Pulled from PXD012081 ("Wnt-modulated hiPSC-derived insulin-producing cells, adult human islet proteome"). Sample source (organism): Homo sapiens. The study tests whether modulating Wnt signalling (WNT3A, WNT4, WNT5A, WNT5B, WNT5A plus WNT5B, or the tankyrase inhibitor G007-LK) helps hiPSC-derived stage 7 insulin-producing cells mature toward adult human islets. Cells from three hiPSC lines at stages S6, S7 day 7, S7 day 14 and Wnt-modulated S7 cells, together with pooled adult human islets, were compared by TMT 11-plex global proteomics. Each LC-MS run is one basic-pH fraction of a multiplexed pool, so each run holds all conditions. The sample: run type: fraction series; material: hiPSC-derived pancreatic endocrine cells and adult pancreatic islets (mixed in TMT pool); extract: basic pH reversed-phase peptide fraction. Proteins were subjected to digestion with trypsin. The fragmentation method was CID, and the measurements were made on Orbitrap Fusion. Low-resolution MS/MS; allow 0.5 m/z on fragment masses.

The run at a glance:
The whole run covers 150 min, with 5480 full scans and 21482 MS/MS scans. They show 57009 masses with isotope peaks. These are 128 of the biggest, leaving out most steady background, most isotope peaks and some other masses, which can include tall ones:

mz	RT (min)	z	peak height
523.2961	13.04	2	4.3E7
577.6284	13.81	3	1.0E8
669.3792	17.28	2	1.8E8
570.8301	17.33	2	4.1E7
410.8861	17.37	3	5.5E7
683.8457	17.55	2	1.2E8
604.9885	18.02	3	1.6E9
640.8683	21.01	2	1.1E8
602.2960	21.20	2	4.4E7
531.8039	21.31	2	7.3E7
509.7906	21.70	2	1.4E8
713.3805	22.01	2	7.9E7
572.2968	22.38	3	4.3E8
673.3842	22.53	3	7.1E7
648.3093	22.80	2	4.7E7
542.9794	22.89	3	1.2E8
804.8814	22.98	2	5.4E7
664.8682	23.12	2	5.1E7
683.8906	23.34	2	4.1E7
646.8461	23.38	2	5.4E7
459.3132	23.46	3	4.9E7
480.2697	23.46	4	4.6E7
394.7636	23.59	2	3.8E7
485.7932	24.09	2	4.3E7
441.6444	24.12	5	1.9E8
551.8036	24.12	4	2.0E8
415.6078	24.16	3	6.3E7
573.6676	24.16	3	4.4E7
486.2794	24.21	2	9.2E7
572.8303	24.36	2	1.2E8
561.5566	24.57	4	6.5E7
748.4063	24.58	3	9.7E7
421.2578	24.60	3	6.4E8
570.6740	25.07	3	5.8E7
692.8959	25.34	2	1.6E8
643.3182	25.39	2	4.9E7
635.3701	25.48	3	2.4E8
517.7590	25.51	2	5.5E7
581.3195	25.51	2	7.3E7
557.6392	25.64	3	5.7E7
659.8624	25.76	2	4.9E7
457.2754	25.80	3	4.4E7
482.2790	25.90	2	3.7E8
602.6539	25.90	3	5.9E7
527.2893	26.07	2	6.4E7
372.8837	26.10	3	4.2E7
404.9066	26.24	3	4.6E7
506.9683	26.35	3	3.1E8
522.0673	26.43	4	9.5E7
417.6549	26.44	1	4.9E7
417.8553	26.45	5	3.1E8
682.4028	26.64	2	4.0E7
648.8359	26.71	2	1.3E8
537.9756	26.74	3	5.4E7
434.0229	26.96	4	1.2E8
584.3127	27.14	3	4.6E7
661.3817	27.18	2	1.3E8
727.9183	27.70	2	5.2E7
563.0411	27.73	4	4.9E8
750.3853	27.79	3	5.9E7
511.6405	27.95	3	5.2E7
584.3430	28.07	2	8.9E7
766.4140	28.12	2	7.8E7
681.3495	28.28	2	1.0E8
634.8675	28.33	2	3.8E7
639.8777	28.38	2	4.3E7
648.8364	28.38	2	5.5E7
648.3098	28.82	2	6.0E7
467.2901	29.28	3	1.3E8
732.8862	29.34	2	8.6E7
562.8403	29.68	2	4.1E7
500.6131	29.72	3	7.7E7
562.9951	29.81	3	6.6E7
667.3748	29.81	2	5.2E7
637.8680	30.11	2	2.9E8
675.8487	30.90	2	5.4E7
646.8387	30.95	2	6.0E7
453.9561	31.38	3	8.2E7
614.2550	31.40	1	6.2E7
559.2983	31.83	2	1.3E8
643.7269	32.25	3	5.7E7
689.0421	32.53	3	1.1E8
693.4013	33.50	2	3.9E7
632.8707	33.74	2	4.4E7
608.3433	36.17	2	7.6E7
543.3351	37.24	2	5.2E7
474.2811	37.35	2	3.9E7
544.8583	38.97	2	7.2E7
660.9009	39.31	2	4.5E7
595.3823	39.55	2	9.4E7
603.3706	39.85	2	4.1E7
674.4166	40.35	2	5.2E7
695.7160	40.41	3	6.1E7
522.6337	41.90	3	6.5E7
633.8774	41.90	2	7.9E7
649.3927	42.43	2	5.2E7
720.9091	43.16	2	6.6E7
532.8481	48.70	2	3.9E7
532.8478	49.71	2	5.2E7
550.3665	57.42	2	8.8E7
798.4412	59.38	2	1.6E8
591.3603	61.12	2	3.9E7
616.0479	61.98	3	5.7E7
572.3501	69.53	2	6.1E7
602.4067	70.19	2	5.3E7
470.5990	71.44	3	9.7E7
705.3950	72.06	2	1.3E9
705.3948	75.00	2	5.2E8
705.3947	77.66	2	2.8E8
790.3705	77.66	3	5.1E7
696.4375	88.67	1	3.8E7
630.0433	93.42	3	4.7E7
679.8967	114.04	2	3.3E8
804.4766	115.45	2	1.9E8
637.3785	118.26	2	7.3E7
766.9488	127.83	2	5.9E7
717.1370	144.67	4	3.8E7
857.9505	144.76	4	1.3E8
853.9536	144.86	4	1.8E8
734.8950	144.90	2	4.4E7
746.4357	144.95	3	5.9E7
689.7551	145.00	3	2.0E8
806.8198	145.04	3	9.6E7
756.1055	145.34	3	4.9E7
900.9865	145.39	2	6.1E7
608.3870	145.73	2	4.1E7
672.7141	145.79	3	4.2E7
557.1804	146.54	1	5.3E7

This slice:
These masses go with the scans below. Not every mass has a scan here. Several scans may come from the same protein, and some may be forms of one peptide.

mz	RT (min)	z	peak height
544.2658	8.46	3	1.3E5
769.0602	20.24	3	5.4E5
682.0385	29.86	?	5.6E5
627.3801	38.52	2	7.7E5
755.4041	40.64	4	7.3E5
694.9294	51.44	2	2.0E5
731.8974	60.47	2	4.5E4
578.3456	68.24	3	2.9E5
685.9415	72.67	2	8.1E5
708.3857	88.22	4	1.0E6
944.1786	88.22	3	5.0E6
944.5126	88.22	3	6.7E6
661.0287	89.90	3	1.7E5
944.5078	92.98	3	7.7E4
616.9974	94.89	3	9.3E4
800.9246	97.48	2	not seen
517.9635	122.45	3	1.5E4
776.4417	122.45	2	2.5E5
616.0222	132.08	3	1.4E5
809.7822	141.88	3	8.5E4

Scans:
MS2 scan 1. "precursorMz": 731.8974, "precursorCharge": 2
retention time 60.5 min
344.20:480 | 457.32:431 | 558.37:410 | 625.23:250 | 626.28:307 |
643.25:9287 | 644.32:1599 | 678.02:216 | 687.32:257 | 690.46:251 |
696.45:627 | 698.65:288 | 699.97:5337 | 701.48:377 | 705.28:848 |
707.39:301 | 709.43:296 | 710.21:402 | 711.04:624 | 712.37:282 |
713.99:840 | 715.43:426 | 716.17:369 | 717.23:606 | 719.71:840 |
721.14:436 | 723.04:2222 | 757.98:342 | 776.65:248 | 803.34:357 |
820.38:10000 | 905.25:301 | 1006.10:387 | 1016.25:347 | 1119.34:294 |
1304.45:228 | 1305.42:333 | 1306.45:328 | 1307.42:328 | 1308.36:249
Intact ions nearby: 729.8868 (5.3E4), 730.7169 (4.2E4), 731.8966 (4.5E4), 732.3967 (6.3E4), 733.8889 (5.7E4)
Top hit: [+229.1629]-NLTFDPVSANR
Confidence: firm
Protein: E3 ubiquitin-protein ligase TRIM65 (TRIM65, Q6PJ69)
Ions assigned:
344.20  b1
457.32  b2
558.37  b3
625.23  y6-H2O
626.28  y6-NH3
643.25  y6
644.32  y6 M+1
687.32  b4-H2O
705.28  b4
723.04  precursor-H2O²⁺
803.34  b5-NH3
820.38  b5
905.25  y8
1119.34  y10

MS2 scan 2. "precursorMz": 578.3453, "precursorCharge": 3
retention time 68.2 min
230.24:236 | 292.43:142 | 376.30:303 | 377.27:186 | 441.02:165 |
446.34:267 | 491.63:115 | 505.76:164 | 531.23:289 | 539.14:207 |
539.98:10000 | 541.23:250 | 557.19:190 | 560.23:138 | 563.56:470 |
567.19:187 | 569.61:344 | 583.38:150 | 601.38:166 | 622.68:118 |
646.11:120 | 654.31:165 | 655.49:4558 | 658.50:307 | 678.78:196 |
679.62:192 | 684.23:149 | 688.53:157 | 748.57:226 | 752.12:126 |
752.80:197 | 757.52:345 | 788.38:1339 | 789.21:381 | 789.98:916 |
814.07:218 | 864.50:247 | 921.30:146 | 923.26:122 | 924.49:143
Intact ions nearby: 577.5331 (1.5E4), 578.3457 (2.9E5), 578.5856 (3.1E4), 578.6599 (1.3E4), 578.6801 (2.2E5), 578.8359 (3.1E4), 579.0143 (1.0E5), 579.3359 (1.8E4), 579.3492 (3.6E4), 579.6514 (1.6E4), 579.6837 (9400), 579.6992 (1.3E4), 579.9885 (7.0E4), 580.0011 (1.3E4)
Top hit: [+229.1629]-FYDPTFK[+229.1629]K[+229.1629]
Confidence: good
Protein: N-acetylated-alpha-linked acidic dipeptidase 2 (NAALAD2, Q9Y3Q0)
Ions assigned:
376.30  y1
539.98  y5²⁺
655.49  b3

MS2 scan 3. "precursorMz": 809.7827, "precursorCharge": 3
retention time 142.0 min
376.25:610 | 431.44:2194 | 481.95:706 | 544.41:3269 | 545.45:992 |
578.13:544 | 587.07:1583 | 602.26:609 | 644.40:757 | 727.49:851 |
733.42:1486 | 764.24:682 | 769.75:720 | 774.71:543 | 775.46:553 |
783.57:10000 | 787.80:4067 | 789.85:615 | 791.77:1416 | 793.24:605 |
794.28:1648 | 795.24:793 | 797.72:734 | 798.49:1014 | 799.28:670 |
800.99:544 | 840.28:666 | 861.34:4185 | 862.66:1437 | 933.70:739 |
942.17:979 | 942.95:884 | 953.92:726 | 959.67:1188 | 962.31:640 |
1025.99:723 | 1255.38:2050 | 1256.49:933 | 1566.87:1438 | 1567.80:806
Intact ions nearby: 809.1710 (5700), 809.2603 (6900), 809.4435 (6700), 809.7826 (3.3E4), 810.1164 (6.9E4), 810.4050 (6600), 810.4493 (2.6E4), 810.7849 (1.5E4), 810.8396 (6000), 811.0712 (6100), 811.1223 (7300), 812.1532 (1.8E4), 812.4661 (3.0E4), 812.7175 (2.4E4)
Top hit: [+229.1629]-GNVLNLN[+0.9840]GAGDPLTPGYPAK[+229.1629]
Confidence: fair
Protein: N-acetylated-alpha-linked acidic dipeptidase 2 (NAALAD2, Q9Y3Q0), if the peptide is right
Ions assigned:
376.25  y1
431.44  y6²⁺
481.95  y7²⁺
544.41  y3
545.45  y3 M+1
587.07  y9²⁺
644.40  y10²⁺
727.49  b5
733.42  b13²⁺
783.57  b14²⁺
794.28  y14²⁺
861.34  b16²⁺ or y6
933.70  b17-H2O²⁺
1566.87  b14
1567.80  b14 M+1

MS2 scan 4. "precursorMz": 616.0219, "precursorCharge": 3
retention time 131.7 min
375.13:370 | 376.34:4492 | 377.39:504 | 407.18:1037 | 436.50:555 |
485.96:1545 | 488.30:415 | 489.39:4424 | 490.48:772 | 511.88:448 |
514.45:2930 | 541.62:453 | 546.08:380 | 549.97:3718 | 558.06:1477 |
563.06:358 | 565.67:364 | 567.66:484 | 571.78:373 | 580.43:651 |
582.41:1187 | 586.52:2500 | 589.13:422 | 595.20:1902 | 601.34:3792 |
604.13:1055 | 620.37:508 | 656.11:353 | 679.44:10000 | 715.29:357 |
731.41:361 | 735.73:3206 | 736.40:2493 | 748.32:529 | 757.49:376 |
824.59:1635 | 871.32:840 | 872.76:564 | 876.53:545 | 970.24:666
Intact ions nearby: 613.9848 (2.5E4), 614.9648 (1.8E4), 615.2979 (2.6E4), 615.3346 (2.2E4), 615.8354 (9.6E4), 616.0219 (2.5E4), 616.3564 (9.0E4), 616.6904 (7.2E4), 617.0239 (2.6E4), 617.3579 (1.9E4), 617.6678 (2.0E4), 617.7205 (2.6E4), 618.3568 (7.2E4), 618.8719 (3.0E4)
Top hit: [+229.1629]-ALAEAADVGAQMIK[+229.1629]
Confidence: firm
Protein: Speckle targeted PIP5K1A-regulated poly(A) polymerase (TUT1, Q9H6E5)
Ions assigned:
376.34  y1
377.39  y1 M+1
485.96  b8²⁺
488.30  y7²⁺
489.39  y2
490.48  y2 M+1
514.45  b9²⁺
546.08  y8²⁺
549.97  b10²⁺
620.37  y3
679.44  b12²⁺
731.41  y4-NH3
735.73  b13²⁺
748.32  y4
871.32  b7
876.53  y6

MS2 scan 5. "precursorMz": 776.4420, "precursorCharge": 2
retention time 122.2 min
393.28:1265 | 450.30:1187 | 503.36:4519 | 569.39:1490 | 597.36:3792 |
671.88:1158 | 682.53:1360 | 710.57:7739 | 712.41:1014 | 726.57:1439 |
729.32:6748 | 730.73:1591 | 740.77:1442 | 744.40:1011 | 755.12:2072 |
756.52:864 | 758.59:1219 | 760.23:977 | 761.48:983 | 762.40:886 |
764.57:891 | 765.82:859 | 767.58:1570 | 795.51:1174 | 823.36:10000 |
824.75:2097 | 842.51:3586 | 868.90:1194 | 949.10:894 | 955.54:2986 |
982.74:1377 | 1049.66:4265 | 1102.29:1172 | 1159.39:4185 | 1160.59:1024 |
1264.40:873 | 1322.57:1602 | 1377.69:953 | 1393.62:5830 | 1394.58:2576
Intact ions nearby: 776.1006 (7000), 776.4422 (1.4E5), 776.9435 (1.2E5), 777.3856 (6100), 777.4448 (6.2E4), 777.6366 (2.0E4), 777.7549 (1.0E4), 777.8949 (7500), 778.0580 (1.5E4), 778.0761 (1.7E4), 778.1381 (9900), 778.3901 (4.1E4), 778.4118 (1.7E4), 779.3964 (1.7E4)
Top hit: [+229.1629]-YGFLLPESQIR
Confidence: firm
Protein: Carboxypeptidase B (CPB1, P15086)
Ions assigned:
393.28  b1
450.30  b2
503.36  y4
569.39  a3
597.36  b3
682.53  a4
710.57  b4
712.41  y6-NH3
729.32  y6
767.58  precursor-H2O²⁺
795.51  a5
842.51  y7
955.54  y8
1049.66  b7
1377.69  b10

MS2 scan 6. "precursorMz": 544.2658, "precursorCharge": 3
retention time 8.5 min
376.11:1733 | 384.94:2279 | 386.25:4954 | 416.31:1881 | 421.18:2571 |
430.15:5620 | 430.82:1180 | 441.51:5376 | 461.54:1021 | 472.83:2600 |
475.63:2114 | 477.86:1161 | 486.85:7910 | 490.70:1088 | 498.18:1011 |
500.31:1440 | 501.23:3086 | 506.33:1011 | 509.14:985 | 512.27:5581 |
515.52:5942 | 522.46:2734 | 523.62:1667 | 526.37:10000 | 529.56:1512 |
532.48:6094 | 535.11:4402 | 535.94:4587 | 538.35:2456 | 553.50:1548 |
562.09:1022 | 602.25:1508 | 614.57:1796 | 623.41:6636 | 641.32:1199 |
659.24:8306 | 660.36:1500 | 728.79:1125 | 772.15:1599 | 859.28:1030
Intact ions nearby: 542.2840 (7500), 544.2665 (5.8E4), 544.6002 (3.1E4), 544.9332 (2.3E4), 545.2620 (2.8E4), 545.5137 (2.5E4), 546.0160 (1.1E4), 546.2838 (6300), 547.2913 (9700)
Top hit: [+229.1629]-HTGSSC[+57.0215]IGTDPNR
Confidence: firm
Protein: Carboxypeptidase B (CPB1, P15086)
Ions assigned:
386.25  y3
421.18  b6-H2O²⁺
430.15  b6²⁺
477.86  b7-H2O²⁺
486.85  b7²⁺
501.23  y4
506.33  b8-H2O²⁺
515.52  b8²⁺
538.35  precursor-H2O³⁺
602.25  y5
623.41  b10²⁺
659.24  y6
660.36  y6 M+1
728.79  b12²⁺
859.28  b6

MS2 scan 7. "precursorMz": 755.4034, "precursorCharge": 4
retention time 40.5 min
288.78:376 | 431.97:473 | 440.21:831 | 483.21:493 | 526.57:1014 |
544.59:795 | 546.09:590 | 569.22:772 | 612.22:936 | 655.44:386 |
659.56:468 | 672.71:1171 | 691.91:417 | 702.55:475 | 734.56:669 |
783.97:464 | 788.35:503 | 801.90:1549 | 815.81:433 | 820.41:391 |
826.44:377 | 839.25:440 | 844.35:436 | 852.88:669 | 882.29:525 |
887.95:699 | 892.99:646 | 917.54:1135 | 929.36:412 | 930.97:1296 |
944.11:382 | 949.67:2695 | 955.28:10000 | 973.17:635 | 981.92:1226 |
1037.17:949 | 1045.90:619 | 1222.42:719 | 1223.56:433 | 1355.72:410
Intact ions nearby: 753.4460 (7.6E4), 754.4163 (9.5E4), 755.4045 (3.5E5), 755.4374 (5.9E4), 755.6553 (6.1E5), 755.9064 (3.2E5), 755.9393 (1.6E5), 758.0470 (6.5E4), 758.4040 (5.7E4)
Top hit: [+229.1629]-NSLQEQQEEEEEARK[+229.1629]NLEK[+229.1629]
Confidence: good
Protein: Myosin-10 (MYH10, P35580)
Ions assigned:
526.57  b3-H2O
544.59  b3
672.71  b4
788.35  y9²⁺
852.88  y10²⁺
981.92  y12²⁺
1045.90  y13²⁺

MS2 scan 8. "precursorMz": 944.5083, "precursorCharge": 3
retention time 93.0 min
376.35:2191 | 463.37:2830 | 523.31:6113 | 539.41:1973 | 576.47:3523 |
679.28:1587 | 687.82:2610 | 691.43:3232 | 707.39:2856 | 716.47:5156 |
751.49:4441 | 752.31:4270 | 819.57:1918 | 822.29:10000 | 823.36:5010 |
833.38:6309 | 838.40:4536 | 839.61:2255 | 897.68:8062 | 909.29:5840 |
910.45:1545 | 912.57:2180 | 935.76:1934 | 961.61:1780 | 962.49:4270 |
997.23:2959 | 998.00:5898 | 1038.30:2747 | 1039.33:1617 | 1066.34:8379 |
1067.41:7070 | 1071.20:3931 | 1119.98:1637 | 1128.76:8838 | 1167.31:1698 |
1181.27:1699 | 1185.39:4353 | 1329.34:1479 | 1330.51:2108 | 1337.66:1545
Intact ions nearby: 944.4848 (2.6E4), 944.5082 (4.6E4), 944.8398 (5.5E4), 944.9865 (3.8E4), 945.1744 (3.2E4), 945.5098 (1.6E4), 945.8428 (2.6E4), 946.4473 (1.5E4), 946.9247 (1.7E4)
Top hit: [+229.1629]-K[+229.1629]QTIDN[+0.9840]SQGAYQEAFDISK[+229.1629]
Confidence: tentative
Alternatives: [+229.1629]-K[+229.1629]QTIDNSQ[+0.9840]GAYQEAFDISK[+229.1629] - speculative; [+229.1629]-K[+229.1629]Q[+0.9840]TIDNSQGAYQEAFDISK[+229.1629] - speculative
Protein: 14-3-3 protein theta (YWHAQ, P27348)
Ions assigned, taking the likeliest candidate:
376.35  y1
463.37  y2
523.31  b5²⁺
576.47  y3
687.82  b8²⁺
691.43  y4
707.39  b9-H2O²⁺
716.47  b9²⁺
833.38  b11²⁺
838.40  y5
897.68  b12²⁺
909.29  y6
910.45  y6 M+1
912.57  b4-NH3
962.49  b13²⁺
998.00  b14²⁺
1038.30  y7
1039.33  y7 M+1
1071.20  b15²⁺
1119.98  b16-NH3²⁺ or b16-H2O²⁺
1128.76  b16²⁺
1185.39  b17²⁺

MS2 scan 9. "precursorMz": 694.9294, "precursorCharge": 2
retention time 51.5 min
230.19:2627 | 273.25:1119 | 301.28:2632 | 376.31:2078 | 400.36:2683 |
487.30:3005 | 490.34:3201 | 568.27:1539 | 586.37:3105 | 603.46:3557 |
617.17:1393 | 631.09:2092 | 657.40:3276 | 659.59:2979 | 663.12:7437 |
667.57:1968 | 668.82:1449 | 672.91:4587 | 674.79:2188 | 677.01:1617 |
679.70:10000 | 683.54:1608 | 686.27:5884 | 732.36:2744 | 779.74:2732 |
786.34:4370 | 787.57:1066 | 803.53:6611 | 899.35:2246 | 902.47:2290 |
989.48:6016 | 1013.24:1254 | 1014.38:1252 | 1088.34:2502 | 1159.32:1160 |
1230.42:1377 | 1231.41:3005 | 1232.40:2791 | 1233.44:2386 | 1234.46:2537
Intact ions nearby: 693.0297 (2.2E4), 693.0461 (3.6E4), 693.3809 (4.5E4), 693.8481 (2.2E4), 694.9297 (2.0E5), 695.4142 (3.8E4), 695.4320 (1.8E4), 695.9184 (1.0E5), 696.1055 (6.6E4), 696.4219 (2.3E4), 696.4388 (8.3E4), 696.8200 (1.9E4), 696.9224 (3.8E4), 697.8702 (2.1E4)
Top hit: [+229.1629]-AVSVAEINK[+229.1629]
Confidence: firm
Protein: Sacsin (SACS, Q9NZJ4)
Ions assigned:
273.25  a1
301.28  b1
376.31  y1
400.36  b2
487.30  b3
490.34  y2
568.27  b4-H2O
586.37  b4
603.46  y3
657.40  b5
686.27  precursor-H2O²⁺
732.36  y4
786.34  b6
803.53  y5
899.35  b7
902.47  y6
989.48  y7

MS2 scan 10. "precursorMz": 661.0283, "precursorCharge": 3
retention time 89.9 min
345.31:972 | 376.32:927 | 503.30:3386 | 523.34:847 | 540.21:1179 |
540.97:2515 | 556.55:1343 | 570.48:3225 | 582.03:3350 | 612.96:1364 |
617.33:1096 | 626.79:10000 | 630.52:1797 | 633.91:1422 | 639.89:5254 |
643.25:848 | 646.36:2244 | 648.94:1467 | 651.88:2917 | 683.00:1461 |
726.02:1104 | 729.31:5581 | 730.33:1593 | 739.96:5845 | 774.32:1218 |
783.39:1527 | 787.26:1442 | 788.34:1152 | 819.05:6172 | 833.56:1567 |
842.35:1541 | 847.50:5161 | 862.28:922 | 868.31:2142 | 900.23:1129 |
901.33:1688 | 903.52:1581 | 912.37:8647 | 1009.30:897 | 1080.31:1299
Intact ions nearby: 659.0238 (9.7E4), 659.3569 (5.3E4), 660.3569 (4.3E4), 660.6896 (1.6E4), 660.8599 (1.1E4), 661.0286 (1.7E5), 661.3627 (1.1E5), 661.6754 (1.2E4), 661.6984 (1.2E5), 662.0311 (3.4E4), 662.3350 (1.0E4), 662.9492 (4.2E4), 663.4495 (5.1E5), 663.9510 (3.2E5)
Compared with scan 5, the neutral mass is about 429.19 Da heavier. The peaks in common include that scan's y4, y6 and y7.
Top hit: [+229.1629]-DTGRYGFLLPESQIR
Confidence: firm
Protein: Carboxypeptidase B (CPB1, P15086)
Ions assigned:
345.31  b1
503.30  y4
570.48  b8²⁺
626.79  b9²⁺
729.31  y6
730.33  y6 M+1
739.96  y12²⁺ or b11²⁺
783.39  b12²⁺
819.05  y14²⁺
842.35  y7
847.50  b13²⁺

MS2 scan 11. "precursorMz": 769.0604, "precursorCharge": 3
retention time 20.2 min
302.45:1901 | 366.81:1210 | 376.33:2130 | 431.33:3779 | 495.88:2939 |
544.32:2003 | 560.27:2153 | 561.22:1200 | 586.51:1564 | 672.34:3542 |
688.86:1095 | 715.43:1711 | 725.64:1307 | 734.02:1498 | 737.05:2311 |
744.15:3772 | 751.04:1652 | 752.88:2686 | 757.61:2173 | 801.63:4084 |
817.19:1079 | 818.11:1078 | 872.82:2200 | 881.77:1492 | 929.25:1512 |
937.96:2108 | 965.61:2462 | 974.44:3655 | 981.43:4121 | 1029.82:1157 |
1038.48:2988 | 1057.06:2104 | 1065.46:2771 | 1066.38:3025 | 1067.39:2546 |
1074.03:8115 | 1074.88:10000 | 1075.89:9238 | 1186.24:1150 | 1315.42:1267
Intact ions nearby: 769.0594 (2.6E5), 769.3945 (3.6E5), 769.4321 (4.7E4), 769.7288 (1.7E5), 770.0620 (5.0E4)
Compared with scan 7, the neutral mass is about 713.43 Da lighter. The peaks in common include scan 7's b3 and b4. Shifted by that mass, divided by the ion's charge: that scan's y10²⁺ to 495.88 (y6²⁺ here), y13²⁺ to 688.86 (y9²⁺ here).
Top hit: [+229.1629]-NSLQEQQEEEEEARK[+229.1629]
Confidence: firm
Protein: Myosin-10 (MYH10, P35580)
Ions assigned:
302.45  y3²⁺
366.81  y4²⁺
376.33  y1
431.33  b2
495.88  y6²⁺
544.32  b3
560.27  y7²⁺
672.34  b4
688.86  y9²⁺
715.43  y4-NH3
752.88  y10²⁺
801.63  b5
881.77  y12²⁺
937.96  y13²⁺
965.61  b14²⁺
981.43  y14²⁺

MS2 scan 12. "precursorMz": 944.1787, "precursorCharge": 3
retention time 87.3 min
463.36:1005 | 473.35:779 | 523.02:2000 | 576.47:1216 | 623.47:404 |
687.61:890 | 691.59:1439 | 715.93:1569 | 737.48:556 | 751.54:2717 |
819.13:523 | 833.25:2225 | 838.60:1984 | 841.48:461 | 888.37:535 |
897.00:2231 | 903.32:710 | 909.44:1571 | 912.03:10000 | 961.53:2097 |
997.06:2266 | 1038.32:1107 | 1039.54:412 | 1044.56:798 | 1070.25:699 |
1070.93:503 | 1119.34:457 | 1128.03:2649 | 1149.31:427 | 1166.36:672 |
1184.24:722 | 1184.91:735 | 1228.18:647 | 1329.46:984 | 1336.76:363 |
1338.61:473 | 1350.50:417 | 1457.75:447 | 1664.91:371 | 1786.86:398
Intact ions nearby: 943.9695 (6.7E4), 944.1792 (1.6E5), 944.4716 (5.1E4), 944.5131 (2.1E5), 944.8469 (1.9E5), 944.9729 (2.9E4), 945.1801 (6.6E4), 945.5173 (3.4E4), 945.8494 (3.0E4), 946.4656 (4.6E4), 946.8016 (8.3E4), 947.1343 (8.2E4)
Top hit: [+229.1629]-K[+229.1629]QTIDNSQGAYQEAFDISK[+229.1629]
Confidence: firm
Protein: 14-3-3 protein theta (YWHAQ, P27348)
Ions assigned:
463.36  y2
523.02  b5²⁺
576.47  y3
623.47  b7²⁺
687.61  b8²⁺ or a2
691.59  y4
715.93  b9²⁺
751.54  b10²⁺
833.25  b11²⁺
838.60  y5
897.00  b12²⁺
909.44  y6
961.53  b13²⁺
997.06  b14²⁺
1038.32  y7
1044.56  b5
1070.93  b15²⁺
1128.03  b16²⁺
1184.91  b17²⁺
1228.18  b18²⁺
1329.46  y9
1457.75  y11
1664.91  b11
1786.86  y14

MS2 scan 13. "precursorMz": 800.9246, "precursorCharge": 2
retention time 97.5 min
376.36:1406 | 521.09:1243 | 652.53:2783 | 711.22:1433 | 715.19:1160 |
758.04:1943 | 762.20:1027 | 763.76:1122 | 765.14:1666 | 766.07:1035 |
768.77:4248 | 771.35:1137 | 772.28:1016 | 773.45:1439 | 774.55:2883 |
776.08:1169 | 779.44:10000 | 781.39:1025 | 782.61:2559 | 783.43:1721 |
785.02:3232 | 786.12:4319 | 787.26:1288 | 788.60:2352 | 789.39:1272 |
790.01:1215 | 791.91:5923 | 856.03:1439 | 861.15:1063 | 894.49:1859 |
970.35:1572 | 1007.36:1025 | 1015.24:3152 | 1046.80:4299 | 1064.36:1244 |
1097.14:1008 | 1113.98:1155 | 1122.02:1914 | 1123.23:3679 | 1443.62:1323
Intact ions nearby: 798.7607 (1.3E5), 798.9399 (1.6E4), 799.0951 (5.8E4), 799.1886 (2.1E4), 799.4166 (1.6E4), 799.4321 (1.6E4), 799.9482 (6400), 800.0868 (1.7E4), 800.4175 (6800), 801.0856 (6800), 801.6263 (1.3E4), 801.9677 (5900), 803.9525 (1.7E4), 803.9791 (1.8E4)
Top hit: [+229.1629]-C[+57.0215]QLC[+57.0215]VFMGK[+229.1629]
Confidence: good
Protein: Acyl-CoA dehydrogenase family member 10 (ACAD10, Q6JQN1)
Ions assigned:
376.36  y1
711.22  y4
791.91  precursor-H2O²⁺
970.35  y6

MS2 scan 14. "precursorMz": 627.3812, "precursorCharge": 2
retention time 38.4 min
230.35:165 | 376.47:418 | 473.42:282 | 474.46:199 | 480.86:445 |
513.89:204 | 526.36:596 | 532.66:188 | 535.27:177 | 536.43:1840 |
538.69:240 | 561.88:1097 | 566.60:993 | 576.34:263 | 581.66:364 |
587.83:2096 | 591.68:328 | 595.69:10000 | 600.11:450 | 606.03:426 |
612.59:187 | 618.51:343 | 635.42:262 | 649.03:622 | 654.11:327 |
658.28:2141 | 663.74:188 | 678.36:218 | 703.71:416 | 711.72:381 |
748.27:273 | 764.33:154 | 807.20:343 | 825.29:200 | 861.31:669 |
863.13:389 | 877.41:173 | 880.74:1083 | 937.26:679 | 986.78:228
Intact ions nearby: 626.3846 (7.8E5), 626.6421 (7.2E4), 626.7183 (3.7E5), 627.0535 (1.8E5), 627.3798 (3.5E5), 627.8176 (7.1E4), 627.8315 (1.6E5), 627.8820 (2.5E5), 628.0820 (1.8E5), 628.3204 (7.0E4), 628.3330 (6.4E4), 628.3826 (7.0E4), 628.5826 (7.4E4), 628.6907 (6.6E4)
Top hit: [+229.1629]-M[+15.9949]ITSLSK[+229.1629]
Confidence: fair
Alternatives: [+229.1629]-M[+15.9949]ISTSIK[+229.1629] - speculative
Protein: DNA replication licensing factor MCM2 (MCM2, P49736), if the peptide is right
Ions assigned, taking the likeliest candidate:
376.47  y1
576.34  y3
618.51  precursor-H2O²⁺
678.36  b4

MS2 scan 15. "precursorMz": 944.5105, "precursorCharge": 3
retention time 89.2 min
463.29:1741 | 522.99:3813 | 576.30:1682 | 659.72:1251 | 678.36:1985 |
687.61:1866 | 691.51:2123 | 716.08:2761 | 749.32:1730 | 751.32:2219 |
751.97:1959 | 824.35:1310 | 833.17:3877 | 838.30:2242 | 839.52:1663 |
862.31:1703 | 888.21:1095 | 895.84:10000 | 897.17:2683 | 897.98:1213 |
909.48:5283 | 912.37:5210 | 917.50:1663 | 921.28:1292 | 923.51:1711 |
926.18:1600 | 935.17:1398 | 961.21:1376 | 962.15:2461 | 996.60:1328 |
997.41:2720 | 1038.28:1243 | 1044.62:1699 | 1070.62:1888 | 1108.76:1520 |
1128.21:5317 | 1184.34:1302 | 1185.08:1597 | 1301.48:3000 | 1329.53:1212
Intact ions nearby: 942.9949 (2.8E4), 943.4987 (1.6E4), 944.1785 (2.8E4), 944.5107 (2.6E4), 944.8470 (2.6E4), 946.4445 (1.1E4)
Top hit: [+229.1629]-K[+229.1629]QTIDNSQGAYQEAFDISK[+229.1629] selected as M+1
Confidence: good
Protein: 14-3-3 protein theta (YWHAQ, P27348)
Ions assigned:
463.29  y2
522.99  b5²⁺
576.30  y3
687.61  b8²⁺
691.51  y4
716.08  b9²⁺
751.32  b10²⁺
833.17  b11²⁺
897.17  b12²⁺
909.48  y6
997.41  b14²⁺
1044.62  b5
1070.62  b15²⁺
1128.21  b16²⁺
1185.08  b17²⁺
1329.53  y9

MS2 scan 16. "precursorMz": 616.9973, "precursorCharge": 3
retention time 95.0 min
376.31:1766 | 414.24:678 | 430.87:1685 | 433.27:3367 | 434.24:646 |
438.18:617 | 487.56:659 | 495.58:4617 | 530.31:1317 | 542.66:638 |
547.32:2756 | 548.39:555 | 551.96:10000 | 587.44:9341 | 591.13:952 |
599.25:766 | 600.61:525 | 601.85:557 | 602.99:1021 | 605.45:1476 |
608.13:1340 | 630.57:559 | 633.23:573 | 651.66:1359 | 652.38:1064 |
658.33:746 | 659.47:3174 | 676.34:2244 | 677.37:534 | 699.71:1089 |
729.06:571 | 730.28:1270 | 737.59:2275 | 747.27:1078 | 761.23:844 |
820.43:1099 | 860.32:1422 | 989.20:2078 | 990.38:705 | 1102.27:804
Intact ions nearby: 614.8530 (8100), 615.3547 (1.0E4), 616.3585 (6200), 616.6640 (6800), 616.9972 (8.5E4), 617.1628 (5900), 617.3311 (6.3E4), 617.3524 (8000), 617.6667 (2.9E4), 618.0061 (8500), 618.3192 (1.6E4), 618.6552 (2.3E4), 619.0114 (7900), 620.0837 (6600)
Top hit: [+229.1629]-GDEVMVELAENGK[+229.1629]
Confidence: firm
Protein: Myosin-10 (MYH10, P35580)
Ions assigned:
376.31  y1
430.87  y6²⁺ or b6²⁺
433.27  y2
434.24  y2 M+1
495.58  y7²⁺ or b7²⁺
530.31  y3-NH3
542.66  b8-H2O²⁺
547.32  y3
548.39  y3 M+1
551.96  b8²⁺
587.44  b9²⁺
651.66  b10²⁺
658.33  y4-H2O
659.47  y10²⁺
676.34  y4
677.37  y4 M+1
699.71  b11-H2O²⁺
730.28  y5-NH3
737.59  b12²⁺
747.27  y5
761.23  b5
860.32  b6 or y6
989.20  b7 or y7
1102.27  b8

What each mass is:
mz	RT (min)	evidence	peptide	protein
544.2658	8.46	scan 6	[+229.1629]-HTGSSC[+57.0215]IGTDPNR	CPB1
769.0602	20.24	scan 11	[+229.1629]-NSLQEQQEEEEEARK[+229.1629]	MYH10
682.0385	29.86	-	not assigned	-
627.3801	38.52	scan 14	[+229.1629]-M[+15.9949]ITSLSK[+229.1629] (uncertain)	MCM2, if the peptide is right
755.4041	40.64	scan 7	[+229.1629]-NSLQEQQEEEEEARK[+229.1629]NLEK[+229.1629]	MYH10
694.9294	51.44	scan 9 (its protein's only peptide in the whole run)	[+229.1629]-AVSVAEINK[+229.1629]	SACS (rests on one peptide)
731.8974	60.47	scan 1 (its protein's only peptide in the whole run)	[+229.1629]-NLTFDPVSANR	TRIM65 (rests on one peptide)
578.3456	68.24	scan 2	[+229.1629]-FYDPTFK[+229.1629]K[+229.1629]	NAALAD2
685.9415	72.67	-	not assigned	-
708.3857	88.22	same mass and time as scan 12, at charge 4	[+229.1629]-K[+229.1629]QTIDNSQGAYQEAFDISK[+229.1629]	YWHAQ
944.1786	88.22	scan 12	[+229.1629]-K[+229.1629]QTIDNSQGAYQEAFDISK[+229.1629]	YWHAQ
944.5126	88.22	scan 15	[+229.1629]-K[+229.1629]QTIDNSQGAYQEAFDISK[+229.1629] selected as M+1	YWHAQ
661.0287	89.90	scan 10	[+229.1629]-DTGRYGFLLPESQIR	CPB1
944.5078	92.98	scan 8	[+229.1629]-K[+229.1629]QTIDN[+0.9840]SQGAYQEAFDISK[+229.1629] (site uncertain)	YWHAQ
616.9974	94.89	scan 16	[+229.1629]-GDEVMVELAENGK[+229.1629]	MYH10
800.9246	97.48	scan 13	[+229.1629]-C[+57.0215]QLC[+57.0215]VFMGK[+229.1629]	ACAD10
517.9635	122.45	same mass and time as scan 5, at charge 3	[+229.1629]-YGFLLPESQIR	CPB1
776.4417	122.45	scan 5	[+229.1629]-YGFLLPESQIR	CPB1
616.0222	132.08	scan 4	[+229.1629]-ALAEAADVGAQMIK[+229.1629]	TUT1
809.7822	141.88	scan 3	[+229.1629]-GNVLNLN[+0.9840]GAGDPLTPGYPAK[+229.1629] (uncertain)	NAALAD2, if the peptide is right

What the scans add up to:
- Scans 5, 6 and 10: 3 peptides of Carboxypeptidase B (CPB1, P15086). These scans cover residues 240-252 and 381-395 of its 417 residues.
- Scans 7, 11 and 16: 3 peptides of Myosin-10 (MYH10, P35580). These scans cover residues 55-67 and 1346-1364 of its 1976 residues.